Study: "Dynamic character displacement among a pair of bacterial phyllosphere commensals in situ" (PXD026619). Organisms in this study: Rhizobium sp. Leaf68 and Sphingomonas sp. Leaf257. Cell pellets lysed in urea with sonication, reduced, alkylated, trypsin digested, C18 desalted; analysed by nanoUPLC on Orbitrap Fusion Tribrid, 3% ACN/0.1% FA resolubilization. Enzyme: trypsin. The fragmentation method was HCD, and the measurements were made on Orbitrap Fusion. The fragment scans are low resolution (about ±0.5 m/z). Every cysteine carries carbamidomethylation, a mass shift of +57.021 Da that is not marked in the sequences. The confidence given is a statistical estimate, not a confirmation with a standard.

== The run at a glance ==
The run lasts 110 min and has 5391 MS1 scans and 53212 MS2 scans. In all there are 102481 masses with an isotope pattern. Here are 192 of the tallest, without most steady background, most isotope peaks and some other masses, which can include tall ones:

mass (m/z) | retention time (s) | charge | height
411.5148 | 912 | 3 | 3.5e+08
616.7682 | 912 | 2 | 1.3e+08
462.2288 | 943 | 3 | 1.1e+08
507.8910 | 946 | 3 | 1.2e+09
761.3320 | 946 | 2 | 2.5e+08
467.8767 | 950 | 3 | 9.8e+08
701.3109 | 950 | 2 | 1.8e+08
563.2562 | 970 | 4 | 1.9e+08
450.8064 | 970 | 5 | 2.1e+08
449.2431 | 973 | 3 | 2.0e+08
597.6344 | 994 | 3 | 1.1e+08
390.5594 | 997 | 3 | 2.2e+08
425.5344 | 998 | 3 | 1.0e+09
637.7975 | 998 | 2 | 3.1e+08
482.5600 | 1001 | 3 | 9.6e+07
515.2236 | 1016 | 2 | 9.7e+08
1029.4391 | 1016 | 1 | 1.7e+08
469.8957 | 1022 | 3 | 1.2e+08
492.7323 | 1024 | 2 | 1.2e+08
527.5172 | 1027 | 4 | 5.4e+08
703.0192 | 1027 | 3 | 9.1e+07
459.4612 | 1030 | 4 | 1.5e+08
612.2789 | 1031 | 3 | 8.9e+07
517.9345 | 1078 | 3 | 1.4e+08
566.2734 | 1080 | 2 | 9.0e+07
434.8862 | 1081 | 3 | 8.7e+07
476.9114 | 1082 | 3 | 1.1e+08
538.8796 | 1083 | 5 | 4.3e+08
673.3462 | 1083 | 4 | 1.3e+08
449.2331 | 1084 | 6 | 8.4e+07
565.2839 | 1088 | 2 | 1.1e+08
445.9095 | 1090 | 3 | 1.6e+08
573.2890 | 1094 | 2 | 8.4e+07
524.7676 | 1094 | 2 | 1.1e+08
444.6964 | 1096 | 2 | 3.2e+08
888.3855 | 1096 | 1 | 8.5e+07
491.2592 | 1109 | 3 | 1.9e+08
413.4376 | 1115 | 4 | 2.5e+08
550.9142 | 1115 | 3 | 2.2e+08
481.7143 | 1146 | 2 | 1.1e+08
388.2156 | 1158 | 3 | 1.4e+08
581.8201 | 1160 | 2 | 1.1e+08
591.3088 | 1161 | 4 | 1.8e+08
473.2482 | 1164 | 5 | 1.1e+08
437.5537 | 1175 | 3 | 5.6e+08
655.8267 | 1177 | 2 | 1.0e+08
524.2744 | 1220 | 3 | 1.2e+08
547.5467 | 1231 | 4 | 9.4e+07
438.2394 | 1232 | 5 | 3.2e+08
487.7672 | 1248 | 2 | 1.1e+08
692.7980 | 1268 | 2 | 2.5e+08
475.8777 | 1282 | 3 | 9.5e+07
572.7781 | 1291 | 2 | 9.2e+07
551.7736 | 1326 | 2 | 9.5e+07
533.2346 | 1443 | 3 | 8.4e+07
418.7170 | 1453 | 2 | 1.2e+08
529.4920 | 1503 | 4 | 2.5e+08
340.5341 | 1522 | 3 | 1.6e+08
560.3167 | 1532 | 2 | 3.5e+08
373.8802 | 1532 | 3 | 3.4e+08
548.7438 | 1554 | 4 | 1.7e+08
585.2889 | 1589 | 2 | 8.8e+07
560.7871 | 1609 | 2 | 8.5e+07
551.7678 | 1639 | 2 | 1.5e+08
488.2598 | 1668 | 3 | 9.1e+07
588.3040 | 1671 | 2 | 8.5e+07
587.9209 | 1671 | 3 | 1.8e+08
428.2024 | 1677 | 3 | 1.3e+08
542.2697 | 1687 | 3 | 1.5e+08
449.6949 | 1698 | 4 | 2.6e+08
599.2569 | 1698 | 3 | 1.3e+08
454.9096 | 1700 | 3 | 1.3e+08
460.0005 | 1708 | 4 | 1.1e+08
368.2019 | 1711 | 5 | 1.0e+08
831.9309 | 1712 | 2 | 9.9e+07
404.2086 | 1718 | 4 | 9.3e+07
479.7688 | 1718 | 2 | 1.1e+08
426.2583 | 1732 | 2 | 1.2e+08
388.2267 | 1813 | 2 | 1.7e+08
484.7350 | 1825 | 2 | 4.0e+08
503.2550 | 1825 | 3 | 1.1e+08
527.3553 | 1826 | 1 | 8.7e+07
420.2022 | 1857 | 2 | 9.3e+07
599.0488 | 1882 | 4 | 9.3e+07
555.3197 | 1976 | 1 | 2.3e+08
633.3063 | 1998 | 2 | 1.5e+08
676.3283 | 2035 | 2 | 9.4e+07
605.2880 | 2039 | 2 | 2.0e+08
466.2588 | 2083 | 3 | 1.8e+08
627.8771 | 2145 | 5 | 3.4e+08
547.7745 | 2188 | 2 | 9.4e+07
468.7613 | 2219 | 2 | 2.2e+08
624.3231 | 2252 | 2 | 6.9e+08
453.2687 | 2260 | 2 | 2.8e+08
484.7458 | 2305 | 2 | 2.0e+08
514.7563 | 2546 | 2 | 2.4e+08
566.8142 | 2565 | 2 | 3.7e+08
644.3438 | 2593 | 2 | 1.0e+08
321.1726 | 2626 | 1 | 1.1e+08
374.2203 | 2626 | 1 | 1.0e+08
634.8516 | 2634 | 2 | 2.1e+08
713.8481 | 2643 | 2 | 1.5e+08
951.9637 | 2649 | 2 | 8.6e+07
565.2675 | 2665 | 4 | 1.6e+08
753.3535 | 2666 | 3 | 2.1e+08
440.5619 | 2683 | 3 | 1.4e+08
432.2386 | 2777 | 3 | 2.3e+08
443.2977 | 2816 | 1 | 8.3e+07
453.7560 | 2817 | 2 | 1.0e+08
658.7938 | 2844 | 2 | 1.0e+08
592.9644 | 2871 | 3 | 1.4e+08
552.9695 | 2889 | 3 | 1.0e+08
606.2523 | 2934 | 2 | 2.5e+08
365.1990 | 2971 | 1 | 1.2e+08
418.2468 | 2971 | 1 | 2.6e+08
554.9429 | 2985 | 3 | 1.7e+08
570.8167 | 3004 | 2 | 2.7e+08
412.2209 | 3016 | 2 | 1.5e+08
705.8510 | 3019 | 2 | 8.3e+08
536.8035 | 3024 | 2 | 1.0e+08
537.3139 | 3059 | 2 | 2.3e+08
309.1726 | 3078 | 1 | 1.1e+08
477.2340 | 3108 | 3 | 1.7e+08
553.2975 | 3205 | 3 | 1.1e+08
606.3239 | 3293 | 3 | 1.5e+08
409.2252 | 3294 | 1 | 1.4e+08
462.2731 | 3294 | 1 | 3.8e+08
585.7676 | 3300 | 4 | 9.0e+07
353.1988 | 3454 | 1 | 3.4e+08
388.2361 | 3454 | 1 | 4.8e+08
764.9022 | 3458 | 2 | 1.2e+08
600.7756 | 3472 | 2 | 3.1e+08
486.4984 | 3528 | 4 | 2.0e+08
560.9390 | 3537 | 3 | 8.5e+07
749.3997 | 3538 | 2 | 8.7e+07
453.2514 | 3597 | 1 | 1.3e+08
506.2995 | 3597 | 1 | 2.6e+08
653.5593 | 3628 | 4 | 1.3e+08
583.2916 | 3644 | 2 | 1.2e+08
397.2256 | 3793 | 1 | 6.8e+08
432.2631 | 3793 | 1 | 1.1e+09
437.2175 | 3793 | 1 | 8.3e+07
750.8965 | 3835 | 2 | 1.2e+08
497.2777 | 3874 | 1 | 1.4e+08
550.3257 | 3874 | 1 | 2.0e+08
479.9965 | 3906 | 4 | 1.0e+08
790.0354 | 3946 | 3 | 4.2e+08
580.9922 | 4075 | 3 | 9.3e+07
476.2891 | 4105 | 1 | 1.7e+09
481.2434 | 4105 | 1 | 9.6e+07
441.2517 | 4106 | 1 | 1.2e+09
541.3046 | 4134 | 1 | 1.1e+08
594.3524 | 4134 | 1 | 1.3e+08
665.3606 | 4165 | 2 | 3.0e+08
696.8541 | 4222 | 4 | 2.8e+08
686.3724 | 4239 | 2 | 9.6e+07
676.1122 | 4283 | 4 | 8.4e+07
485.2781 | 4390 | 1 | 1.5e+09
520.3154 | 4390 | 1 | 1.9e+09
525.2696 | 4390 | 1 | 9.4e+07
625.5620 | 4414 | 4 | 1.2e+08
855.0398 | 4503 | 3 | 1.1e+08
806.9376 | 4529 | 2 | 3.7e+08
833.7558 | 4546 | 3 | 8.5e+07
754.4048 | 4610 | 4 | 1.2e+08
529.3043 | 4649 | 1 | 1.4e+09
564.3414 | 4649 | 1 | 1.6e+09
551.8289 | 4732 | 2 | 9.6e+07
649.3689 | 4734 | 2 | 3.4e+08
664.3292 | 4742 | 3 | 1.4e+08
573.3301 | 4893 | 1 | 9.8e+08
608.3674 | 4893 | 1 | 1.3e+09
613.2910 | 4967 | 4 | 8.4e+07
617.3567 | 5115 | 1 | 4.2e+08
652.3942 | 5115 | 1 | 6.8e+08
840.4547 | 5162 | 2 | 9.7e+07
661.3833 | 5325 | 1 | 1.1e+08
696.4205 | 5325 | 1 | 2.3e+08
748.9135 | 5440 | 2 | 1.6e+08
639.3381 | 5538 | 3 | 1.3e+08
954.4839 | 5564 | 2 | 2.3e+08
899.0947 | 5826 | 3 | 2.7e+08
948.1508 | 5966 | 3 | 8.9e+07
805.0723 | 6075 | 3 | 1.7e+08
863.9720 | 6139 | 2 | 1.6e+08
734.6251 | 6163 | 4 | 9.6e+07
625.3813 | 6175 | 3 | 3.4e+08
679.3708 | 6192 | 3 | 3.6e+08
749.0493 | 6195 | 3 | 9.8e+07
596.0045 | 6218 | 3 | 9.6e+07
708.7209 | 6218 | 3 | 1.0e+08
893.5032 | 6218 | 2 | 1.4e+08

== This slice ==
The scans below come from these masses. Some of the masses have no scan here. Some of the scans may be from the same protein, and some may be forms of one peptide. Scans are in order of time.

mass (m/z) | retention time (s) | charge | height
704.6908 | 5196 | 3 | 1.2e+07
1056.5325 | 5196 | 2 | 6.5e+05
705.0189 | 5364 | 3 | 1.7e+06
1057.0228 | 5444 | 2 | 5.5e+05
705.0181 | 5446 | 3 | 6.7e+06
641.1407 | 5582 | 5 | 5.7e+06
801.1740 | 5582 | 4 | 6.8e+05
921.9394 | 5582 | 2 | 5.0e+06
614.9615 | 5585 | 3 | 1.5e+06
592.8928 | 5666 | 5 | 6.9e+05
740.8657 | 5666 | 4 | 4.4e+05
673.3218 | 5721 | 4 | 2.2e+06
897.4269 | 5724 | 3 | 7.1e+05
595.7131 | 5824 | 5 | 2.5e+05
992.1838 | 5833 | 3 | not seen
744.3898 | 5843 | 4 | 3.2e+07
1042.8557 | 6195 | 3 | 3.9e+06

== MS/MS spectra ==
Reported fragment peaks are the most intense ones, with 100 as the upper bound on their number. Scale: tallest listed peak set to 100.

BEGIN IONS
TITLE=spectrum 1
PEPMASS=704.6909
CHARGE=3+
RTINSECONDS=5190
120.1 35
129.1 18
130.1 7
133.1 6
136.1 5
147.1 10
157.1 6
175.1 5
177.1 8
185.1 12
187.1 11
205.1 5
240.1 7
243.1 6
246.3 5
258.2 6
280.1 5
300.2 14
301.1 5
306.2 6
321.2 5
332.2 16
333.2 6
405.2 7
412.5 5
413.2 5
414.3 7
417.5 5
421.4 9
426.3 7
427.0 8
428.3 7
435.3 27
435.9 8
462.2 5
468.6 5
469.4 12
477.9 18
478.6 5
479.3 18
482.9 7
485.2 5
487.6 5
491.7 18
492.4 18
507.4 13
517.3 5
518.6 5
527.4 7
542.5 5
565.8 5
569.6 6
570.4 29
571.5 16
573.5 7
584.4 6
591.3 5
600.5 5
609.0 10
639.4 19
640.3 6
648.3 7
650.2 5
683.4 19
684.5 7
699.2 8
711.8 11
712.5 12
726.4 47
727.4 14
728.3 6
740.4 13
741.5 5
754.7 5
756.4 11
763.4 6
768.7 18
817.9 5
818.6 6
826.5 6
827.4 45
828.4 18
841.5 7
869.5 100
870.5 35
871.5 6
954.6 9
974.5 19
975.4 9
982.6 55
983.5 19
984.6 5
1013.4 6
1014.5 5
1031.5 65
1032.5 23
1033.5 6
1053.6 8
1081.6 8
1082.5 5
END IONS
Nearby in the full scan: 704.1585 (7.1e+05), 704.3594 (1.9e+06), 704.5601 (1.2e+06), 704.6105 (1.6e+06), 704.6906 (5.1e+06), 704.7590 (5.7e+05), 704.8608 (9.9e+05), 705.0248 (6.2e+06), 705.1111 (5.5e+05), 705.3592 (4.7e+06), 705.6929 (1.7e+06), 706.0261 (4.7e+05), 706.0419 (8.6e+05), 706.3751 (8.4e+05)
Assignments: y1+ +K at 147.1 | y3+ +GQ at 332.2 | y4+ +F at 479.3 | y5+ +C at 639.4 | y6+ +S at 726.4 | y7+ +T at 827.4 | y8+ +F at 974.5 | y9+ +G at 1031.5 | y10++ +V at 565.8 | b6+ at 683.4 | b7+ +G at 740.4 | b8+ +E at 869.5 | b8++ at 435.3 | b9+ +L at 982.6 | b9++ at 491.7 | b10+ +V at 1081.6 | y1-H2O+ at 129.1 | y2-NH3+ at 258.2 | y4-NH3+ at 462.2 | y9-H2O++ at 507.4 | imm(F) at 120.1 | y5+ M+1 at 640.3 | b6+ M+1 at 684.5 | y6+ M+1 at 727.4 | b7+ M+1 at 741.5 | y7+ M+1 at 828.4 | b8+ M+1 at 870.5 | y8+ M+1 at 975.4 | y9+ M+1 at 1032.5 | b10+ M+1 at 1082.5
Possible identities:
1. IRNGELGELVGFTSCFGQK - firm
Protein: a variant or close relative of Gfo/Idh/MocA family oxidoreductase (N4G62_00740, A0ABU5LKV7, Sphingomonas sanguinis)

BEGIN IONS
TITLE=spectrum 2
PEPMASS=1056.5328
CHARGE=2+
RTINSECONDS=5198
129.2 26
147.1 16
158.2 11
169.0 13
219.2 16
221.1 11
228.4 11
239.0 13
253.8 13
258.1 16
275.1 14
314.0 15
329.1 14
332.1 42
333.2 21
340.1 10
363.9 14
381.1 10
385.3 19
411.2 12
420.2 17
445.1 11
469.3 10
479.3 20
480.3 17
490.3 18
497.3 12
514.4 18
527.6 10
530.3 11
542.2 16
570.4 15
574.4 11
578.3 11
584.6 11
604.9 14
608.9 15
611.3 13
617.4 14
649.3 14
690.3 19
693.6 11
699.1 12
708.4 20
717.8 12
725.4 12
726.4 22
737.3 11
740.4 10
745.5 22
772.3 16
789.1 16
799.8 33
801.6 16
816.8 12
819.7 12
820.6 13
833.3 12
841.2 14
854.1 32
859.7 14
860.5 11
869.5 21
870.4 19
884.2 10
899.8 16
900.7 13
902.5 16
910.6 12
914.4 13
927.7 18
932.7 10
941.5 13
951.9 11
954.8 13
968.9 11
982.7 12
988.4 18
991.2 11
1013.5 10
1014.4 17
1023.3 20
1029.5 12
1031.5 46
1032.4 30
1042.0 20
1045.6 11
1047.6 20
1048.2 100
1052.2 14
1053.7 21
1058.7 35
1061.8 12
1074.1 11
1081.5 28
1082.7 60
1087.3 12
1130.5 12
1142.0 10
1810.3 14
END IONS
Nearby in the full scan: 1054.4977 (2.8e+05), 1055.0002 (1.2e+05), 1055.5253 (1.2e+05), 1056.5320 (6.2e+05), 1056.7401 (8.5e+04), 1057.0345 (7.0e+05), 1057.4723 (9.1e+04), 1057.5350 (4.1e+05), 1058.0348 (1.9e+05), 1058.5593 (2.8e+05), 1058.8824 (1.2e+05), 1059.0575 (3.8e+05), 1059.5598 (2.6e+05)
The same neutral mass as scan 1, in a different charge state and at about the same time. Shared peaks include scan 1's b8+, b9+, b10+, y1+, y3+, y4+, y6+ and y9+.
Assignments: y1+ +K at 147.1 | y2+ +Q at 275.1 | y3+ +G at 332.1 | y4+ +F at 479.3 | y6+ +SC at 726.4 | y9+ +GFT at 1031.5 | y10+ +V at 1130.5 | b5+ at 570.4 | b7+ +LG at 740.4 | b8+ +E at 869.5 | b9+ +L at 982.7 | b10+ +V at 1081.5 | y1-H2O+ at 129.2 | y2-NH3+ at 258.1 | y9-NH3+ at 1014.4 | a5+ at 542.2 | a10+ at 1053.7 | precursor-H2O++ at 1047.6 | y9+ M+1 at 1032.4
Possible identities:
1. IRNGELGELVGFTSCFGQK - firm
Protein: a variant or close relative of Gfo/Idh/MocA family oxidoreductase (N4G62_00740, A0ABU5LKV7, Sphingomonas sanguinis)

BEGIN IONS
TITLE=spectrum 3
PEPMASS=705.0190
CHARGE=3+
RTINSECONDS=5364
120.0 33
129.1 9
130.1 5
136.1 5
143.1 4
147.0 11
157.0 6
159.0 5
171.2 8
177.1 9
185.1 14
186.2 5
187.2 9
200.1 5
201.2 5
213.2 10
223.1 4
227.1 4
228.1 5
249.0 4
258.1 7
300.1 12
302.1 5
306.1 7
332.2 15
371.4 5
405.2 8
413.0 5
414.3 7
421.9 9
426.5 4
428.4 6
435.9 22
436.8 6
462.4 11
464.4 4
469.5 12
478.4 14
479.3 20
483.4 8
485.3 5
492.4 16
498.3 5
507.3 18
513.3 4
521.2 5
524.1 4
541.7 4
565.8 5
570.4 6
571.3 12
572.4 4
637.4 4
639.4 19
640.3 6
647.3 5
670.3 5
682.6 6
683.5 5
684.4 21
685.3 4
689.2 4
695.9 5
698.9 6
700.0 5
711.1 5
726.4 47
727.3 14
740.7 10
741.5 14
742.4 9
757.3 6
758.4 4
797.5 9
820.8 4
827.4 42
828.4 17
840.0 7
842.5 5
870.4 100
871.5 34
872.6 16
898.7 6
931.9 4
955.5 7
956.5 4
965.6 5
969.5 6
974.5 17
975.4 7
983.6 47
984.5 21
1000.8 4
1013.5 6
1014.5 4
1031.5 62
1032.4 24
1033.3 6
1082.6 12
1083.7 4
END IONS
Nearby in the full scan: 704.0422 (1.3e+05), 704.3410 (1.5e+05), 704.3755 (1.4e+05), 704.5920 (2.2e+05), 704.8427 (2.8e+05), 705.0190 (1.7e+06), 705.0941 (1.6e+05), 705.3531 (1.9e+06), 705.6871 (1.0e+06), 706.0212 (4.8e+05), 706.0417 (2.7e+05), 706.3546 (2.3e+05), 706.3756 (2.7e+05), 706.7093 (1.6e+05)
Against scan 2, this peptide measures about 0.98 Da heavier. The peaks in common include scan 2's y1+, y3+, y4+, y6+ and y9+.
Assignments: y1+ +K at 147.0 | y3+ +GQ at 332.2 | y4+ +F at 479.3 | y5+ +C at 639.4 | y6+ +S at 726.4 | y7+ +T at 827.4 | y8+ +F at 974.5 | y9+ +G at 1031.5 | y10++ +V at 565.8 | b5+ at 571.3 | b6+ +L at 684.4 | b7+ +G at 741.5 | b8+ +E at 870.4 | b8++ at 435.9 | b9+ +L at 983.6 | b9++ at 492.4 | b10+ +V at 1082.6 | b11++ +G at 570.4 | y9-H2O++ at 507.3 | y1-H2O+ or y2-H2O++ at 129.1 | imm(F) at 120.0 | b5+ M+1 at 572.4 | y5+ M+1 at 640.3 | b6+ M+1 at 685.3 | y6+ M+1 at 727.3 | b7+ M+1 at 742.4 | y7+ M+1 at 828.4 | b8+ M+1 at 871.5 | y8+ M+1 at 975.4 | b9+ M+1 at 984.5 | y9+ M+1 at 1032.4 | b10+ M+1 at 1083.7
Possible identities:
1. IRN(+0.98)GELGELVGFTSCFGQK - good
Protein: a variant or close relative of Gfo/Idh/MocA family oxidoreductase (N4G62_00740, A0ABU5LKV7, Sphingomonas sanguinis)

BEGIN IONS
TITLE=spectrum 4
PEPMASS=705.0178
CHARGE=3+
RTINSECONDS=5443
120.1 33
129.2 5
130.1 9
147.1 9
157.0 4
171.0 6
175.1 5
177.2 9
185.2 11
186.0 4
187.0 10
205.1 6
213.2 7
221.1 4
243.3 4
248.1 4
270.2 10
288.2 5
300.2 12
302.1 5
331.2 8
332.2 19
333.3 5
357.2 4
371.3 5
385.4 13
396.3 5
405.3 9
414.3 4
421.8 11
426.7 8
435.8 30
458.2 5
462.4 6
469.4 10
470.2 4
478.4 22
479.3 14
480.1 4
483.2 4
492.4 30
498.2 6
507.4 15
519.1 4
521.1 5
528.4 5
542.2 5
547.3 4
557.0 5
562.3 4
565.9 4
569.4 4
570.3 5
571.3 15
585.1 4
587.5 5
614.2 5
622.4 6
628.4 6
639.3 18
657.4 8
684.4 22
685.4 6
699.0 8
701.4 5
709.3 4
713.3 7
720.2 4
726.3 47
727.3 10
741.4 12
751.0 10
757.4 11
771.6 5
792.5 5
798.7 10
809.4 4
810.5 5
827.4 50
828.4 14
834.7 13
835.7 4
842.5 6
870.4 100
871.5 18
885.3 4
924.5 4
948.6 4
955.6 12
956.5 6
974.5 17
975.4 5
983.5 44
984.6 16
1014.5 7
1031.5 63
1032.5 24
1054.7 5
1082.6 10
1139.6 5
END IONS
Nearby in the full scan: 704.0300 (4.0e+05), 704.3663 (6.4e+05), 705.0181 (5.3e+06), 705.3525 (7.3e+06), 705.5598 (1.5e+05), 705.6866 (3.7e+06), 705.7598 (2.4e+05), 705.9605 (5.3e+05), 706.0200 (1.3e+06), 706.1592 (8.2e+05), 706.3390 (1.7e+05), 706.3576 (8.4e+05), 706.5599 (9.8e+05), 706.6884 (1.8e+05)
The same precursor as scan 3. Recurring here: scan 3's y3+, y4+, y5+, y6+, y7+, y8+, y9+ and y10++.
Assignments: y1+ +K at 147.1 | y3+ +GQ at 332.2 | y4+ +F at 479.3 | y5+ +C at 639.3 | y6+ +S at 726.3 | y7+ +T at 827.4 | y8+ +F at 974.5 | y9+ +G at 1031.5 | y10++ +V at 565.9 | b2+ +IR at 270.2 | b5+ +N(+0.98)GE at 571.3 | b6+ +L at 684.4 | b7+ +G at 741.4 | b8+ +E at 870.4 | b8++ at 435.8 | b9+ +L at 983.5 | b9++ at 492.4 | b10+ +V at 1082.6 | b11+ +G at 1139.6 | b11++ at 570.3 | y1-H2O+ at 129.2 | y1-NH3+ at 130.1 | y6-NH3+ at 709.3 | y9-H2O++ at 507.4 | imm(F) at 120.1 | y4+ M+1 at 480.1 | y6+ M+1 at 727.3 | y7+ M+1 at 828.4 | b8+ M+1 at 871.5 | y8+ M+1 at 975.4 | b9+ M+1 at 984.6 | y9+ M+1 at 1032.5
Possible identities:
1. IRN(+0.98)GELGELVGFTSCFGQK - good
Protein: a variant or close relative of Gfo/Idh/MocA family oxidoreductase (N4G62_00740, A0ABU5LKV7, Sphingomonas sanguinis)

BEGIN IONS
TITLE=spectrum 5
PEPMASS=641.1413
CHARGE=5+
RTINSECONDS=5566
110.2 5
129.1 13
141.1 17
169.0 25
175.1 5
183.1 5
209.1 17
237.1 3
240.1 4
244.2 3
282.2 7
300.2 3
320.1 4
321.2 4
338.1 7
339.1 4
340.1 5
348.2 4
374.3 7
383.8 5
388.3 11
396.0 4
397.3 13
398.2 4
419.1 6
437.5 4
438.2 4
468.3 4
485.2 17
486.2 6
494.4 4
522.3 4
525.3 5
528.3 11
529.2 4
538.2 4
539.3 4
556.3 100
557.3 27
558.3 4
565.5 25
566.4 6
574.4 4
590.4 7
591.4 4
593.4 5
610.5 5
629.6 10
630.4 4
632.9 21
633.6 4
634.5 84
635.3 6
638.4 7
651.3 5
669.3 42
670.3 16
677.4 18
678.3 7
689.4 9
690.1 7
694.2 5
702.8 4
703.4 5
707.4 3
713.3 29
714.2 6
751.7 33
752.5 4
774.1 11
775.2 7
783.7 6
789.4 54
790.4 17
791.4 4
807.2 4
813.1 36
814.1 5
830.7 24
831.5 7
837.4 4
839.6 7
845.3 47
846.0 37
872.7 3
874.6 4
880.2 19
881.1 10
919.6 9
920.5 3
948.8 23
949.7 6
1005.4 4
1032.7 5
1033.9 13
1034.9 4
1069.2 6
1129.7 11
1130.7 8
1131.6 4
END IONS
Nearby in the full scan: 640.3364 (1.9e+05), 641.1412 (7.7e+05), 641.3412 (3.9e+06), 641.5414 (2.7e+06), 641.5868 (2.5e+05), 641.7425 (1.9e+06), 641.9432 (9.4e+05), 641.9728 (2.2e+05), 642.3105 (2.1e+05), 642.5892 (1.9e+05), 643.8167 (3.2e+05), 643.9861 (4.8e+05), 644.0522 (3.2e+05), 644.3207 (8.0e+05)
Assignments: y1+ +R at 175.1 | y3+ +KA at 374.3 | y5+ +SE at 590.4 | y6+ +S at 677.4 | y8+ +E(+14.02)V at 919.6 | y9+ +L at 1032.7 | y10+ +P at 1129.7 | y10++ at 565.5 | y11++ +K at 629.6 | y13++ +CE at 774.1 | y14++ +L at 830.7 | y15++ +V at 880.2 | y16++ +H at 948.8 | y16+++ at 632.9 | y18++ +GI at 1033.9 | y18+++ at 689.4 | y19++ +A at 1069.2 | y20+++ +D at 751.7 | y21+++ +L at 789.4 | y22+++ +A at 813.1 | y23+++ +P at 845.3 | b2+ +HA at 209.1 | b3+ +E at 338.1 | b4+ +F at 485.2 | b5+ +A at 556.3 | b6+ +I at 669.3 | b8+ +PA at 837.4 | b3-H2O+ at 320.1 | b5-H2O+ at 538.2 | b6-H2O+ at 651.3 | a5+ at 528.3 | b14-H2O++ or y19+++ at 713.3 | b4+ M+1 at 486.2 | b5+ M+1 at 557.3 | b6+ M+1 at 670.3 | y6+ M+1 at 678.3 | y8+ M+1 at 920.5 | y10+ M+1 at 1130.7
Possible identities:
1. HAEFAIPALDAGIHVLCEKPLE(+14.02)VSSEKAR - tentative
Protein: a variant or close relative of Gfo/Idh/MocA family oxidoreductase (N4G62_00740, A0ABU5LKV7, Sphingomonas sanguinis), if the peptide is right

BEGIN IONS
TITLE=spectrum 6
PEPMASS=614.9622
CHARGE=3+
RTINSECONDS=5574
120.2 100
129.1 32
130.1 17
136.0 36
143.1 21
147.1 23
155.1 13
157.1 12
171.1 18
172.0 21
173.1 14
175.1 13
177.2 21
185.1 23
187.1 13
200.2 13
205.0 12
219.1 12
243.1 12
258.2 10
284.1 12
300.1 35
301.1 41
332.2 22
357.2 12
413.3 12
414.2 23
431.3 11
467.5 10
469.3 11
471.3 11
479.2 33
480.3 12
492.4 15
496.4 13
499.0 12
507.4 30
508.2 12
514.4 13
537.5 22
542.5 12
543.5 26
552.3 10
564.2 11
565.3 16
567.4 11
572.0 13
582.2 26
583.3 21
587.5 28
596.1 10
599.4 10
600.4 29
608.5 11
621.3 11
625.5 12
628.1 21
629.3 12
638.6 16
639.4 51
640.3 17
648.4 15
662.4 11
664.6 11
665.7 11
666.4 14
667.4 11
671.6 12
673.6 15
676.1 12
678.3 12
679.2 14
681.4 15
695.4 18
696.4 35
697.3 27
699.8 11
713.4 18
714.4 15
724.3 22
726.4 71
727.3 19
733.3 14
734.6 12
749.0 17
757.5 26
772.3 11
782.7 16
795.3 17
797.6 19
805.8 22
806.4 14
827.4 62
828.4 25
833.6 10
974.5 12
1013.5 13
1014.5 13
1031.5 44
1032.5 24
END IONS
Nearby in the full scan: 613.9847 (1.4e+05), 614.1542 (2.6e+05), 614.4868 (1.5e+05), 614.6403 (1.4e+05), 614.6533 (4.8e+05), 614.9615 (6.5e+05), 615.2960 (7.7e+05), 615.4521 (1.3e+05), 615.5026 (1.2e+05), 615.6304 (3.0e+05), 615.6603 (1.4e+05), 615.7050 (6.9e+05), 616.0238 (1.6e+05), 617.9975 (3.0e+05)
Relative to scan 1, this peptide measures about 269.19 Da lighter. Shared peaks include scan 1's y1+, y3+, y4+, y5+, y6+, y7+, y8+ and y9+. Shifted by that mass: scan 1's b6+ to 414.2 (b4+ here), b7+ to 471.3 (b5+ here), b9+ to 713.4 (b7+ here).
Assignments: y1+ +K at 147.1 | y3+ +GQ at 332.2 | y4+ +F at 479.2 | y5+ +C at 639.4 | y6+ +S at 726.4 | y7+ +T at 827.4 | y8+ +F at 974.5 | y9+ +G at 1031.5 | b2+ +NG at 172.0 | b3+ +E at 301.1 | b4+ +L at 414.2 | b5+ +G at 471.3 | b7+ +EL at 713.4 | y1-H2O+ at 129.1 | y2-NH3+ at 258.2 | y5-H2O+ at 621.3 | y9-H2O++ at 507.4 | b2-NH3+ at 155.1 | b3-NH3+ at 284.1 | b7-H2O+ at 695.4 | imm(F) at 120.2 | y4+ M+1 at 480.3 | y5+ M+1 at 640.3 | y6+ M+1 at 727.3 | y7+ M+1 at 828.4 | y9+ M+1 at 1032.5
Possible identities:
1. NGELGELVGFTSCFGQK - firm
Protein: a variant or close relative of Gfo/Idh/MocA family oxidoreductase (N4G62_00740, A0ABU5LKV7, Sphingomonas sanguinis)

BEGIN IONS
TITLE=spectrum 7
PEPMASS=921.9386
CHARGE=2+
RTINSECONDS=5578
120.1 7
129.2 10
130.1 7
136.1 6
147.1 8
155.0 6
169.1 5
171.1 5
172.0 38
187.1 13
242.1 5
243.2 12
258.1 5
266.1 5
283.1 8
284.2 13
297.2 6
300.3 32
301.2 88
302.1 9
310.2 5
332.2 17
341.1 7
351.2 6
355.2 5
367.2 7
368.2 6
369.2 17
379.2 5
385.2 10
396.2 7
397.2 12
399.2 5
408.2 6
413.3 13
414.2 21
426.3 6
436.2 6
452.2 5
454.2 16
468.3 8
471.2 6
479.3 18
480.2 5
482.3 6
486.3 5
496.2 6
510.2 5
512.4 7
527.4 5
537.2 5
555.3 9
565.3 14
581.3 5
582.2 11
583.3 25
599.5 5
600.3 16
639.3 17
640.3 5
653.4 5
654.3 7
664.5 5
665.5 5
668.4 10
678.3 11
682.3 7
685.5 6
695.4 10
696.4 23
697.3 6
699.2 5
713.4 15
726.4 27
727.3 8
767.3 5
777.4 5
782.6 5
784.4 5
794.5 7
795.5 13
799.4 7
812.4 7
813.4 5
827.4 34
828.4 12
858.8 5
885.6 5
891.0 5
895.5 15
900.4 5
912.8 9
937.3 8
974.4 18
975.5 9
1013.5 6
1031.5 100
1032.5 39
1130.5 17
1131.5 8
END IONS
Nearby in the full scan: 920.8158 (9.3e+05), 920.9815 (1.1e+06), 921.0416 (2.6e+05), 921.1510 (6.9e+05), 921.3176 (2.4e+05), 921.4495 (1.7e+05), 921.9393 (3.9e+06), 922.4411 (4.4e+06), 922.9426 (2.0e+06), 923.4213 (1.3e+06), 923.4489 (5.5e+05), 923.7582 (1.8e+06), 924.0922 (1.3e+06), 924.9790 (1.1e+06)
The same neutral mass as scan 6, in a different charge state and at about the same time. Shared peaks include scan 6's y1+, y3+, y4+, y5+, y6+, y7+, y8+ and y9+.
Assignments: y1+ +K at 147.1 | y3+ +GQ at 332.2 | y4+ +F at 479.3 | y5+ +C at 639.3 | y6+ +S at 726.4 | y7+ +T at 827.4 | y8+ +F at 974.4 | y9+ +G at 1031.5 | y10+ +V at 1130.5 | b2+ +NG at 172.0 | b3+ +E at 301.2 | b4+ +L at 414.2 | b5+ +G at 471.2 | b6+ +E at 600.3 | b7+ +L at 713.4 | b8+ +V at 812.4 | y1-H2O+ at 129.2 | y9-H2O+ at 1013.5 | b2-NH3+ at 155.0 | b3-H2O+ at 283.1 | b3-NH3+ at 284.2 | b4-H2O+ at 396.2 | b4-NH3+ at 397.2 | b5-NH3+ at 454.2 | b6-H2O+ at 582.2 | b6-NH3+ at 583.3 | b7-H2O+ at 695.4 | b7-NH3+ at 696.4 | b8-H2O+ at 794.5 | b8-NH3+ at 795.5 | a7+ at 685.5 | a8+ at 784.4 | imm(F) at 120.1 | y4+ M+1 at 480.2 | y5+ M+1 at 640.3 | b7-NH3+ M+1 at 697.3 | y6+ M+1 at 727.3 | b8+ M+1 at 813.4 | y7+ M+1 at 828.4 | y8+ M+1 at 975.5 | y9+ M+1 at 1032.5 | y10+ M+1 at 1131.5
Possible identities:
1. NGELGELVGFTSCFGQK - firm
Protein: a variant or close relative of Gfo/Idh/MocA family oxidoreductase (N4G62_00740, A0ABU5LKV7, Sphingomonas sanguinis)

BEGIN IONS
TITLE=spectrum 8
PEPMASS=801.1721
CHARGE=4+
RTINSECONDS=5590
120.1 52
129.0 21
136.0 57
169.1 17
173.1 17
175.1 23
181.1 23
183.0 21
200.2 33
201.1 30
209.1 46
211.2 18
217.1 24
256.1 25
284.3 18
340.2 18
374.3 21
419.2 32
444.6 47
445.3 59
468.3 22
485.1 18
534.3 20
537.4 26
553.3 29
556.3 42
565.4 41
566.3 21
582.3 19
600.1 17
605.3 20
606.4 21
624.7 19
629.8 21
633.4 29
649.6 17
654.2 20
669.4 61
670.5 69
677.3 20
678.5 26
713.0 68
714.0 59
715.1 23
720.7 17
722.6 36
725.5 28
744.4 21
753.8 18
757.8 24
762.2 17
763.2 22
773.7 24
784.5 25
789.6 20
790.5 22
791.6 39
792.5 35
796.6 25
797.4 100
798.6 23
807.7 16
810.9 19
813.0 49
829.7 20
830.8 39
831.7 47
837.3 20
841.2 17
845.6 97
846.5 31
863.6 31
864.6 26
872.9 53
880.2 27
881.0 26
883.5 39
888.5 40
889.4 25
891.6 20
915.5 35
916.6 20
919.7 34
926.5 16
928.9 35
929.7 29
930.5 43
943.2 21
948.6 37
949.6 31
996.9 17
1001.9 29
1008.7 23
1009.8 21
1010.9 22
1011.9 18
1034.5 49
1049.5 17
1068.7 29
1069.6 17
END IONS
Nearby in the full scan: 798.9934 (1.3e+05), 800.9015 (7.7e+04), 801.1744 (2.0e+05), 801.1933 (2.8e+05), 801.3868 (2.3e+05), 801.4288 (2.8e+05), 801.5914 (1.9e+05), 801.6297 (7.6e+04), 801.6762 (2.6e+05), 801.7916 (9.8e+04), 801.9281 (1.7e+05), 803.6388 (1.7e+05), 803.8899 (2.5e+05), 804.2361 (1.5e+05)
Assignments: y1+ +R at 175.1 | y3+ +KA at 374.3 | y6+ +SSE at 677.3 | y8+ +E(+14.02)V at 919.7 | y14++ at 830.8 | y15++ +V at 880.2 | y16++ +H at 948.6 | y22+++ at 813.0 | b2+ +HA at 209.1 | b5+ +EFA at 556.3 | b6+ +I at 669.4 | b8++ +PA at 419.2 | b14++ at 722.6 | a2+ at 181.1 | imm(F) at 120.1
Possible identities:
1. HAEFAIPALDAGIHVLCEKPLE(+14.02)VSSEKAR - tentative
2. HAEFAIPALDAGIHVLCEKPLEVSSE(+14.02)KAR - speculative
Protein: a variant or close relative of Gfo/Idh/MocA family oxidoreductase (N4G62_00740, A0ABU5LKV7, Sphingomonas sanguinis), if the peptide is right

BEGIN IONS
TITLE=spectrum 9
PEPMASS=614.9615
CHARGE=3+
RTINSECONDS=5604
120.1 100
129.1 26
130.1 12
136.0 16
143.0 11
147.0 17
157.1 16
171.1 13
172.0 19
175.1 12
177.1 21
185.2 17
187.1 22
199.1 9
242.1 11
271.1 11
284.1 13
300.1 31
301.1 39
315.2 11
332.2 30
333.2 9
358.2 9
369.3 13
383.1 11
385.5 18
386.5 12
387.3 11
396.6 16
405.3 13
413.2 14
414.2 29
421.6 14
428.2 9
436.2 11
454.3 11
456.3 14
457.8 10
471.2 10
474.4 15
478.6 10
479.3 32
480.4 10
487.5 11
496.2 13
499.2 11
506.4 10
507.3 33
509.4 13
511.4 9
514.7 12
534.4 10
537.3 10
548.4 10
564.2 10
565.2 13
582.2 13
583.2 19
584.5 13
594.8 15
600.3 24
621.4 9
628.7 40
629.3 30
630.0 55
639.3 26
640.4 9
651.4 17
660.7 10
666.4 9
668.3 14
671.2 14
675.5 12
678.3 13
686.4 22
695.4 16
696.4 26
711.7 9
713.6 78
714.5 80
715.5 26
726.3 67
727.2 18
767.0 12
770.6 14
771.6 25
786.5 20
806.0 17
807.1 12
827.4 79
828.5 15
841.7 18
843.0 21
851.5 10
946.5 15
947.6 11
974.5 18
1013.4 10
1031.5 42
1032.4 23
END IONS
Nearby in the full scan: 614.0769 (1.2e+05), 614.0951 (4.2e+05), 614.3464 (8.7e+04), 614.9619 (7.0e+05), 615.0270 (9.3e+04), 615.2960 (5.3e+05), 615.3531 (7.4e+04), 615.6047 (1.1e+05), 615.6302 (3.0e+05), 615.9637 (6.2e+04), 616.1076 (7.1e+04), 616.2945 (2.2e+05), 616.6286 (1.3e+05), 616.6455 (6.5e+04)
Same neutral mass as scan 7, at another charge and at about the same time. Shared peaks include scan 7's b6+, y3+, y4+, y5+, y6+, y7+, y8+ and y9+.
Assignments: y3+ +GQK at 332.2 | y4+ +F at 479.3 | y5+ +C at 639.3 | y6+ +S at 726.3 | y7+ +T at 827.4 | y8+ +F at 974.5 | y9+ +G at 1031.5 | b2+ +NG at 172.0 | b3+ +E at 301.1 | b4+ +L at 414.2 | b5+ +G at 471.2 | b6+ +E at 600.3 | y1-H2O+ at 129.1 | y3-NH3+ at 315.2 | y9-H2O++ at 507.3 | b3-NH3+ at 284.1 | b6-NH3+ at 583.2 | b7-H2O+ at 695.4 | imm(F) at 120.1 | y4+ M+1 at 480.4 | y5+ M+1 at 640.4 | y6+ M+1 at 727.2 | y7+ M+1 at 828.5 | y9+ M+1 at 1032.4
Possible identities:
1. NGELGELVGFTSCFGQK - firm
Protein: a variant or close relative of Gfo/Idh/MocA family oxidoreductase (N4G62_00740, A0ABU5LKV7, Sphingomonas sanguinis)

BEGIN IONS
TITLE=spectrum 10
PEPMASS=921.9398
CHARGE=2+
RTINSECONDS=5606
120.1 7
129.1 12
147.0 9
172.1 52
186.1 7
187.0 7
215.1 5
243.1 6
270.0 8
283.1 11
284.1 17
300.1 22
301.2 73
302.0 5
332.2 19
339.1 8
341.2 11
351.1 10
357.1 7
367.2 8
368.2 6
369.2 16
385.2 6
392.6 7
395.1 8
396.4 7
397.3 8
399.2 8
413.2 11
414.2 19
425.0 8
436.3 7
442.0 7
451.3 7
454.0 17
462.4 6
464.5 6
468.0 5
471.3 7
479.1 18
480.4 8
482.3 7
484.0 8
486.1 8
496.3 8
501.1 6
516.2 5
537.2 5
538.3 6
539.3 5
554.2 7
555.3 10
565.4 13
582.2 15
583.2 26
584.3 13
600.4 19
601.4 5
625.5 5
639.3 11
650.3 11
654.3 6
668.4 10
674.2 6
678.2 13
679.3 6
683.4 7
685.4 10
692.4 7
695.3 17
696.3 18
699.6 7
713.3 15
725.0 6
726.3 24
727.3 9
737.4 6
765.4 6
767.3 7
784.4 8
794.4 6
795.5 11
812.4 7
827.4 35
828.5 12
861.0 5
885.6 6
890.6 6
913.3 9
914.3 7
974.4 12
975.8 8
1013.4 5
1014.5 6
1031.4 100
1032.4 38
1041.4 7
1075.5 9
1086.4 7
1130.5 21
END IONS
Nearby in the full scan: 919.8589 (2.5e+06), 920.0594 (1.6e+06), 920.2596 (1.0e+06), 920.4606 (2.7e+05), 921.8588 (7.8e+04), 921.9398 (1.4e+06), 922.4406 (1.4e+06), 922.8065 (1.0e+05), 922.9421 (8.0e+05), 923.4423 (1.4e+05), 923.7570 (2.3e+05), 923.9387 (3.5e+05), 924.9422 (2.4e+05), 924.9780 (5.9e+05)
Same neutral mass as scan 6, at another charge. Shared peaks include that scan's y1+, y3+, y4+, y5+, y6+, y7+, y8+ and y9+.
Assignments: y1+ +K at 147.0 | y3+ +GQ at 332.2 | y4+ +F at 479.1 | y5+ +C at 639.3 | y6+ +S at 726.3 | y7+ +T at 827.4 | y8+ +F at 974.4 | y9+ +G at 1031.4 | y9++ at 516.2 | y10+ +V at 1130.5 | b2+ +NG at 172.1 | b3+ +E at 301.2 | b4+ +L at 414.2 | b5+ +G at 471.3 | b7+ +EL at 713.3 | b8+ +V at 812.4 | y9-H2O+ at 1013.4 | y9-NH3+ at 1014.5 | b3-H2O+ at 283.1 | b3-NH3+ at 284.1 | b4-NH3+ at 397.3 | b6-H2O+ at 582.2 | b6-NH3+ at 583.2 | b7-H2O+ at 695.3 | b7-NH3+ at 696.3 | b8-H2O+ at 794.4 | a7+ at 685.4 | a8+ at 784.4 | imm(F) at 120.1 | b6-NH3+ M+1 at 584.3 | y6+ M+1 at 727.3 | y7+ M+1 at 828.5 | y9+ M+1 at 1032.4
Possible identities:
1. NGELGELVGFTSCFGQK - firm
Protein: a variant or close relative of Gfo/Idh/MocA family oxidoreductase (N4G62_00740, A0ABU5LKV7, Sphingomonas sanguinis)

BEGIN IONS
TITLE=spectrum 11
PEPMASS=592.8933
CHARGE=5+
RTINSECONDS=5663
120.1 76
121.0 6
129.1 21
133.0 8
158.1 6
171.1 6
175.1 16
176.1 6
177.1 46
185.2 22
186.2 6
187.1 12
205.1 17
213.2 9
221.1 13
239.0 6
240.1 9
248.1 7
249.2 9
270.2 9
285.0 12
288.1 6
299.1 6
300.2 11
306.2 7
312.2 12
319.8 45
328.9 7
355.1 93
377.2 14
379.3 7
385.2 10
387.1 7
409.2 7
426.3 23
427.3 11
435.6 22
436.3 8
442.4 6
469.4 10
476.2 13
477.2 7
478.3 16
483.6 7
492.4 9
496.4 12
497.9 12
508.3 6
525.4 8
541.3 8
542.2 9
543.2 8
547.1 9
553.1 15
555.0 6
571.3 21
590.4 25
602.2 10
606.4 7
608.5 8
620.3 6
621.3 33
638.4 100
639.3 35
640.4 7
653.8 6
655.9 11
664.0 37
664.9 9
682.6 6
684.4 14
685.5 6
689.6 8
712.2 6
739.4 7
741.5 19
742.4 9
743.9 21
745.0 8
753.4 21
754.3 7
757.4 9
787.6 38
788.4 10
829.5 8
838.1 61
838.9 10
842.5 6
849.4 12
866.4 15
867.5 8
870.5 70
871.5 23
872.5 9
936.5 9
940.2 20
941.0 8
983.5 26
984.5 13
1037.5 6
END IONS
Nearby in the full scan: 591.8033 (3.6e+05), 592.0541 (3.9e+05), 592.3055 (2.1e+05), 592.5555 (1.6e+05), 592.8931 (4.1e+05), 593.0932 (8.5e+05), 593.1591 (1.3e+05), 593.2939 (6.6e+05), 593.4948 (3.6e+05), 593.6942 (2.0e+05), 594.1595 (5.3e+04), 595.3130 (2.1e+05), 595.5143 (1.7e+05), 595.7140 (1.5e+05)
Compared with scan 3, the neutral mass is about 847.39 Da heavier. Shared peaks include scan 3's b5+, b6+, b7+, b8+, b9+ and b9++.
Assignments: y1+ +R at 175.1 | y2+ +H at 312.2 | y3+ +N at 426.3 | y4+ +D at 541.3 | y5+ +P at 638.4 | y5++ at 319.8 | y6+ +D at 753.4 | y6++ at 377.2 | y7+ +L at 866.4 | y8++ +K at 497.9 | y10++ +GQ at 590.4 | y11++ +F at 664.0 | y12++ +C at 743.9 | y13++ +S at 787.6 | y14++ +T at 838.1 | y16++ +GF at 940.2 | b2+ +IR at 270.2 | b3+ +N(+0.98) at 385.2 | b5+ +GE at 571.3 | b6+ +L at 684.4 | b7+ +G at 741.5 | b8+ +E at 870.5 | b9+ +L at 983.5 | b9++ at 492.4 | y1-NH3+ at 158.1 | y3-NH3+ at 409.2 | y7-NH3+ at 849.4 | a8+ at 842.5 | imm(F) at 120.1 | y5+ M+1 at 639.3 | b7+ M+1 at 742.4 | y6+ M+1 at 754.3 | y7+ M+1 at 867.5 | b8+ M+1 at 871.5 | b9+ M+1 at 984.5
Possible identities:
1. IRN(+0.98)GELGELVGFTSCFGQKLDPDNHR - firm
Protein: a variant or close relative of Gfo/Idh/MocA family oxidoreductase (N4G62_00740, A0ABU5LKV7, Sphingomonas sanguinis)

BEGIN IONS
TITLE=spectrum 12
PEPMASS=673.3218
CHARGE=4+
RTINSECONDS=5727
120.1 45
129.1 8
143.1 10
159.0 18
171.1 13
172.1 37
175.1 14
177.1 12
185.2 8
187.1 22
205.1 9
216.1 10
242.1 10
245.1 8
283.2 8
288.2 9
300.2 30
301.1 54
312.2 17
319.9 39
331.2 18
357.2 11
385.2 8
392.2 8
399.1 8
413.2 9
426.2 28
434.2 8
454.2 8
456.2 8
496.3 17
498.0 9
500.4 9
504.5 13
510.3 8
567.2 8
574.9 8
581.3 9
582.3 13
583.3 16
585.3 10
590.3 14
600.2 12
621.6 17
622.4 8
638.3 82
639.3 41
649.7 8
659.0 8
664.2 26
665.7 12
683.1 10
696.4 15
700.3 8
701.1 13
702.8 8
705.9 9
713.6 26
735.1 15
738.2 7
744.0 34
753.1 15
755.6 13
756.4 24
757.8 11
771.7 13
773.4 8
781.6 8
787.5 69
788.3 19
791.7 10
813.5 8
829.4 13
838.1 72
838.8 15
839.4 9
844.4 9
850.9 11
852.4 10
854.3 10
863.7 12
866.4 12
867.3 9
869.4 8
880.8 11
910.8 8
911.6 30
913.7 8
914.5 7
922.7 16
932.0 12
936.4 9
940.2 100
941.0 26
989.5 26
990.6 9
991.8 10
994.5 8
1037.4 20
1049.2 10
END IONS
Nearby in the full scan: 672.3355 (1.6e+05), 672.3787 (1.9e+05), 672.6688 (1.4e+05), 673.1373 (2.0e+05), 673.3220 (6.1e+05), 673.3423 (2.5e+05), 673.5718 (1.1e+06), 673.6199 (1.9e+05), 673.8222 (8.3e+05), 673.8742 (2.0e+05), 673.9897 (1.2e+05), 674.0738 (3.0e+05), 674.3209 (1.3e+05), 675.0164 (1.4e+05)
Against scan 10, the neutral mass is about 847.39 Da heavier. Shared peaks include scan 10's b2+ and b3+. Moved by the same mass, divided by the ion's charge: that scan's y1+ to 994.5 (y8+ here), y9++ to 940.2 (y16++ here).
Assignments: y1+ +R at 175.1 | y2+ +H at 312.2 | y3+ +N at 426.2 | y5+ +PD at 638.3 | y5++ at 319.9 | y7+ +LD at 866.4 | y8+ +K at 994.5 | y10++ +GQ at 590.3 | y12++ +CF at 744.0 | y13++ +S at 787.5 | y14++ +T at 838.1 | y15++ +F at 911.6 | y16++ +G at 940.2 | y17++ +V at 989.5 | b2+ +NG at 172.1 | b3+ +E at 301.1 | b6+ +LGE at 600.2 | b9+ +LVG at 869.4 | b14++ at 756.4 | b3-H2O+ at 283.2 | b5-NH3+ at 454.2 | b6-H2O+ at 582.3 | b6-NH3+ at 583.3 | b7-NH3+ at 696.4 | b9-NH3+ at 852.4 | imm(F) at 120.1 | y5+ M+1 at 639.3
Possible identities:
1. NGELGELVGFTSCFGQKLDPDNHR - firm
Protein: a variant or close relative of Gfo/Idh/MocA family oxidoreductase (N4G62_00740, A0ABU5LKV7, Sphingomonas sanguinis)

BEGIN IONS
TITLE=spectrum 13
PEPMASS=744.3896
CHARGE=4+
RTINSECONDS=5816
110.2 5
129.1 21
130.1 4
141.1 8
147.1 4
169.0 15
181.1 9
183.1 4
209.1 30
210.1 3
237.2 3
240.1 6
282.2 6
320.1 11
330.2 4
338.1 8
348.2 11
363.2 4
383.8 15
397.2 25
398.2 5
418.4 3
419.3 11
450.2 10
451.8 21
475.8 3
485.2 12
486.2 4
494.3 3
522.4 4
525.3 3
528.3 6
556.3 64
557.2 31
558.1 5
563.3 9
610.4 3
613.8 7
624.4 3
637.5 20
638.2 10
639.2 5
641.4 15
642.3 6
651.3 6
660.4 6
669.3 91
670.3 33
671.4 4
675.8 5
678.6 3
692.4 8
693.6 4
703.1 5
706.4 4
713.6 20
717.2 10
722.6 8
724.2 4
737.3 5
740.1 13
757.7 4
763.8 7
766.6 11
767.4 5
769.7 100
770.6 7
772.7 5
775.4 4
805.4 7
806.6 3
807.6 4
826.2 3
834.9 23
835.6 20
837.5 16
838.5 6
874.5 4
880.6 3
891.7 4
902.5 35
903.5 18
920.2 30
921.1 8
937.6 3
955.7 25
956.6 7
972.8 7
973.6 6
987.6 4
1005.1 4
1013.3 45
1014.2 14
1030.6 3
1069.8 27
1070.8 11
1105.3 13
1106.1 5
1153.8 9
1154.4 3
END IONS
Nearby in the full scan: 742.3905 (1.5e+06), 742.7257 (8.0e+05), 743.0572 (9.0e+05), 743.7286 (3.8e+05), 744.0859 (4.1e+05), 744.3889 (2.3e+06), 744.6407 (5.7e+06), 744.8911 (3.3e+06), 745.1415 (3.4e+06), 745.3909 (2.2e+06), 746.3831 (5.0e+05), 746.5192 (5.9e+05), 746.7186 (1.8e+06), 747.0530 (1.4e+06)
Assignments: no ion series assigned
Possible identities: not identified

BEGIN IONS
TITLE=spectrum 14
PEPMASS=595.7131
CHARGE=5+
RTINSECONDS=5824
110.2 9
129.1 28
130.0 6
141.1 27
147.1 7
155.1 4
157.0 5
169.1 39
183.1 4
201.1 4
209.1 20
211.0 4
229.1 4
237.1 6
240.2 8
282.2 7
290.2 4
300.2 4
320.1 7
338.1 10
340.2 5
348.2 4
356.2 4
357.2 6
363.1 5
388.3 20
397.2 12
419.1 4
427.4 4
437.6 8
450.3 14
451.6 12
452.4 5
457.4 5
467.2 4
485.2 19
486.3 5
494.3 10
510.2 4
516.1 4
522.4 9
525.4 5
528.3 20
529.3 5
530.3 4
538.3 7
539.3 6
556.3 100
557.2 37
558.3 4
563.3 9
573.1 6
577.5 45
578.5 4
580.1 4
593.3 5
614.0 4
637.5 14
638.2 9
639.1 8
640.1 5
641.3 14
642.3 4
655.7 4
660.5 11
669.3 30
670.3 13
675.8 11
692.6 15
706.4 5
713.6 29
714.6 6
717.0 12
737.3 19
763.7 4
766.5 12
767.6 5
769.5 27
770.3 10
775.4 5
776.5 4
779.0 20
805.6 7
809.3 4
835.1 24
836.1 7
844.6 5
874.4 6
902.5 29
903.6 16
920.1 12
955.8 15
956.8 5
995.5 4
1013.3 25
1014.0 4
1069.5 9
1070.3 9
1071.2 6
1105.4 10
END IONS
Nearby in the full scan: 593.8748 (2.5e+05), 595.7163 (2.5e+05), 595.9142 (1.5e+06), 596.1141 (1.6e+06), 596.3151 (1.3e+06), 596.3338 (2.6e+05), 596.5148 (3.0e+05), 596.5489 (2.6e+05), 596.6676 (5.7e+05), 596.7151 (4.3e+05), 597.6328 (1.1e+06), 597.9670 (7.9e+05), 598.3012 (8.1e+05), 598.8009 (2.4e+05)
Assignments: y1+ +K at 147.1 | y3+ +SE at 363.1 | y4+ +S at 450.3 | y7+ +LE(+14.02)V at 805.6 | y8+ +P at 902.5 | y11++ +CEK at 660.5 | y12++ +L at 717.0 | y14++ +HV at 835.1 | y16++ +GI at 920.1 | y17++ +A at 955.8 | y17+++ at 637.5 | y18++ +D at 1013.3 | y18+++ at 675.8 | y19++ +L at 1069.5 | y20++ +A at 1105.4 | y20+++ at 737.3 | y21+++ +P at 769.5 | b2+ +HA at 209.1 | b3+ +E at 338.1 | b4+ +F at 485.2 | b5+ +A at 556.3 | b6+ +I at 669.3 | y1-H2O+ at 129.1 | b3-H2O+ at 320.1 | b4-H2O+ at 467.2 | a5+ at 528.3 | b14-H2O++ or y19+++ at 713.6 | b7+ or y13++ at 766.5 | b4+ M+1 at 486.3 | b5+ M+1 at 557.2 | b6+ M+1 at 670.3 | y8+ M+1 at 903.6
Possible identities:
1. HAEFAIPALDAGIHVLCEKPLE(+14.02)VSSEK - tentative
2. HAEFAIPALDAGIHVLCEKPLEVSSE(+14.02)K - speculative
Protein: a variant or close relative of Gfo/Idh/MocA family oxidoreductase (N4G62_00740, A0ABU5LKV7, Sphingomonas sanguinis), if the peptide is right

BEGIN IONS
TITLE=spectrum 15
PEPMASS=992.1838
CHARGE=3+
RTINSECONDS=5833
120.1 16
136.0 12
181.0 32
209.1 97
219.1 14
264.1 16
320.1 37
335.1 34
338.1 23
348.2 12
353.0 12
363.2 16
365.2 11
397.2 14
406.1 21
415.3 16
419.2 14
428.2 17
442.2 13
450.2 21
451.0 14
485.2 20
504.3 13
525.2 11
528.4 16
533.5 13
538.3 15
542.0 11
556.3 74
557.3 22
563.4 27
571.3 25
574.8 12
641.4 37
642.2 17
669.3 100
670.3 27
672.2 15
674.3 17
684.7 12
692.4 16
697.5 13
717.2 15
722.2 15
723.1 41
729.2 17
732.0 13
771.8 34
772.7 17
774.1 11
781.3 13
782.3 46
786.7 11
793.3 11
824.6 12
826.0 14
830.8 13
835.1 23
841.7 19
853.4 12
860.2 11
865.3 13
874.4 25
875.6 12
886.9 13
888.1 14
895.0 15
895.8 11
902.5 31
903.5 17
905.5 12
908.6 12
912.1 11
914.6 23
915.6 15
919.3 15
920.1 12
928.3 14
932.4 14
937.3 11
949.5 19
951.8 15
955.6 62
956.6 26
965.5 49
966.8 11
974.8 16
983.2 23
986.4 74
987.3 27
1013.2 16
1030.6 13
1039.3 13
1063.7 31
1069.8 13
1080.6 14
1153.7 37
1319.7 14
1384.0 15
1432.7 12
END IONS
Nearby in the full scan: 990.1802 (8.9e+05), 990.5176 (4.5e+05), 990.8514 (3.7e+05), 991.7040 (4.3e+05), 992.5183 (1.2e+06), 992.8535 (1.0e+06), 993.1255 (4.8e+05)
Assignments: y3+ +SEK at 363.2 | y4+ +S at 450.2 | y6+ +E(+14.02)V at 692.4 | y8+ +PL at 902.5 | y9+ +K at 1030.6 | y11+ +CE at 1319.7 | y12+ +L at 1432.7 | y14++ +HV at 835.1 | y17++ +AGI at 955.6 | y18++ +D at 1013.2 | y19++ +L at 1069.8 | y21++ +PA at 1153.7 | y25++ at 1384.0 | b2+ +HA at 209.1 | b3+ +E at 338.1 | b4+ +F at 485.2 | b5+ +A at 556.3 | b6+ +I at 669.3 | b6++ at 335.1 | b8++ +PA at 419.2 | b10++ +LD at 533.5 | b15++ at 771.8 | b17++ +LC at 908.6 | y6-H2O+ at 674.3 | b3-H2O+ at 320.1 | b5-H2O+ at 538.3 | a2+ at 181.0 | precursor-H2O+++ at 986.4 | imm(F) at 120.1 | b5+ M+1 at 557.3 | b6+ M+1 at 670.3 | y8+ M+1 at 903.5
Possible identities:
1. HAEFAIPALDAGIHVLCEKPLE(+14.02)VSSEK - tentative
2. HAEFAIPALDAGIHVLCEKPLEVSSE(+14.02)K - speculative
Protein: a variant or close relative of Gfo/Idh/MocA family oxidoreductase (N4G62_00740, A0ABU5LKV7, Sphingomonas sanguinis), if the peptide is right

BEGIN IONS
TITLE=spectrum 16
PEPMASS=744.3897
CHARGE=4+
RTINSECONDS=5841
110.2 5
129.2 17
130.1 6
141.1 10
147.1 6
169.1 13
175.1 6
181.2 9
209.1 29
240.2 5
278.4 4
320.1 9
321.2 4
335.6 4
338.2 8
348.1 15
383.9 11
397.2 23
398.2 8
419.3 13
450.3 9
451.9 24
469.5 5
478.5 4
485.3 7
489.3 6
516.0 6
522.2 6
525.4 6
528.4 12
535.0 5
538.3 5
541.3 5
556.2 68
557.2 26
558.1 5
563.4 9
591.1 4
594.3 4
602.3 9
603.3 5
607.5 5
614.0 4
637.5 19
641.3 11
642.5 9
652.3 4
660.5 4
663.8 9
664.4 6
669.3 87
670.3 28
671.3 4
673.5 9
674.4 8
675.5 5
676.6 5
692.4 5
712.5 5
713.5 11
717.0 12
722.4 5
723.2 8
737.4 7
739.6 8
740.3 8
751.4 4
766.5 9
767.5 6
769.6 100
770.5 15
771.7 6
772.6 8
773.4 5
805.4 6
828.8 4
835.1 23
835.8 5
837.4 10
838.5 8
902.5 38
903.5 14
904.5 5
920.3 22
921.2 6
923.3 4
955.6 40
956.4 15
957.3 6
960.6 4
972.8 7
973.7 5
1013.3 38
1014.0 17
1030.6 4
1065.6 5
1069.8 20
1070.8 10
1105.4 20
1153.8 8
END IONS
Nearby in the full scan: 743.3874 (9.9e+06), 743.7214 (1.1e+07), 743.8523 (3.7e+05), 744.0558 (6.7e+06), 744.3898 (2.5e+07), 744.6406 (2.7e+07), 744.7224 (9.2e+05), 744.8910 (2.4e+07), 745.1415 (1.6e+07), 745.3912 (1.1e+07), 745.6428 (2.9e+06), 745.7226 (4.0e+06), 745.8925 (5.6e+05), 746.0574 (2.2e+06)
Assignments: y1+ +K at 147.1 | y4+ +SSE at 450.3 | y6+ +E(+14.02)V at 692.4 | y7+ +L at 805.4 | y8+ +P at 902.5 | y8++ at 451.9 | y9+ +K at 1030.6 | y12++ +LCE at 717.0 | y14++ +HV at 835.1 | y16++ +GI at 920.3 | y17++ +A at 955.6 | y17+++ at 637.5 | y18++ +D at 1013.3 | y19++ +L at 1069.8 | y20++ +A at 1105.4 | y21++ +P at 1153.8 | y21+++ at 769.6 | b2+ +HA at 209.1 | b3+ +E at 338.2 | b4+ +F at 485.3 | b5+ +A at 556.2 | b6+ +I at 669.3 | b7++ +P at 383.9 | b8+ +A at 837.4 | b8++ at 419.3 | b10+ +LD at 1065.6 | b14++ at 722.4 | y1-H2O+ at 129.2 | b3-H2O+ at 320.1 | b5-H2O+ at 538.3 | a2+ at 181.2 | a6+ at 641.3 | b14-H2O++ or y19+++ at 713.5 | y13++ or b7+ at 766.5 | b5+ M+1 at 557.2 | b6+ M+1 at 670.3 | y8+ M+1 at 903.5
Possible identities:
1. HAEFAIPALDAGIHVLCEKPLE(+14.02)VSSEK - tentative
2. HAEFAIPALDAGIHVLCEKPLEVSSE(+14.02)K - tentative
Protein: a variant or close relative of Gfo/Idh/MocA family oxidoreductase (N4G62_00740, A0ABU5LKV7, Sphingomonas sanguinis), if the peptide is right

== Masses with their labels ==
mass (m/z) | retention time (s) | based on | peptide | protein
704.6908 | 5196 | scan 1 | IRNGELGELVGFTSCFGQK | a variant or close relative of Gfo/Idh/MocA family oxidoreductase (A0ABU5LKV7)
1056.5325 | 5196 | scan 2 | IRNGELGELVGFTSCFGQK | a variant or close relative of Gfo/Idh/MocA family oxidoreductase (A0ABU5LKV7)
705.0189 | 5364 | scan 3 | IRN(+0.98)GELGELVGFTSCFGQK | a variant or close relative of Gfo/Idh/MocA family oxidoreductase (A0ABU5LKV7)
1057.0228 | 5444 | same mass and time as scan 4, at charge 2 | IRN(+0.98)GELGELVGFTSCFGQK | a variant or close relative of Gfo/Idh/MocA family oxidoreductase (A0ABU5LKV7)
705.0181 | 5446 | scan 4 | IRN(+0.98)GELGELVGFTSCFGQK | a variant or close relative of Gfo/Idh/MocA family oxidoreductase (A0ABU5LKV7)
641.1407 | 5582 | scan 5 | HAEFAIPALDAGIHVLCEKPLE(+14.02)VSSEKAR (uncertain) | a variant or close relative of Gfo/Idh/MocA family oxidoreductase (A0ABU5LKV7), if the peptide is right
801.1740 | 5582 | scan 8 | HAEFAIPALDAGIHVLCEKPLE(+14.02)VSSEKAR (only a guess) | a variant or close relative of Gfo/Idh/MocA family oxidoreductase (A0ABU5LKV7), if the peptide is right
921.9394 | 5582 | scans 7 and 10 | NGELGELVGFTSCFGQK | a variant or close relative of Gfo/Idh/MocA family oxidoreductase (A0ABU5LKV7)
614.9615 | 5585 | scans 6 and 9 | NGELGELVGFTSCFGQK | a variant or close relative of Gfo/Idh/MocA family oxidoreductase (A0ABU5LKV7)
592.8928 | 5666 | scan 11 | IRN(+0.98)GELGELVGFTSCFGQKLDPDNHR | a variant or close relative of Gfo/Idh/MocA family oxidoreductase (A0ABU5LKV7)
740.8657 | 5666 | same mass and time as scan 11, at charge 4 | IRN(+0.98)GELGELVGFTSCFGQKLDPDNHR | a variant or close relative of Gfo/Idh/MocA family oxidoreductase (A0ABU5LKV7)
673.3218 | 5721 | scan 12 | NGELGELVGFTSCFGQKLDPDNHR | a variant or close relative of Gfo/Idh/MocA family oxidoreductase (A0ABU5LKV7)
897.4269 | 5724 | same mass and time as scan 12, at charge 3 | NGELGELVGFTSCFGQKLDPDNHR | a variant or close relative of Gfo/Idh/MocA family oxidoreductase (A0ABU5LKV7)
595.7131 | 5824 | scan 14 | HAEFAIPALDAGIHVLCEKPLE(+14.02)VSSEK (only a guess) | a variant or close relative of Gfo/Idh/MocA family oxidoreductase (A0ABU5LKV7), if the peptide is right
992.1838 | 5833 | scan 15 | HAEFAIPALDAGIHVLCEKPLE(+14.02)VSSEK (uncertain) | a variant or close relative of Gfo/Idh/MocA family oxidoreductase (A0ABU5LKV7), if the peptide is right
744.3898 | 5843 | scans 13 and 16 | HAEFAIPALDAGIHVLCEKPLE(+14.02)VSSEK (only a guess) | a variant or close relative of Gfo/Idh/MocA family oxidoreductase (A0ABU5LKV7), if the peptide is right
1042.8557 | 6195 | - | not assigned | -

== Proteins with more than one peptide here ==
- Scans 1, 2, 3, 4, 6, 7, 9, 10, 11 and 12: 4 peptides of Gfo/Idh/MocA family oxidoreductase (N4G62_00740, A0ABU5LKV7, Sphingomonas sanguinis) or of its close relatives. Scans 5, 8, 14, 15 and 16 may belong here too.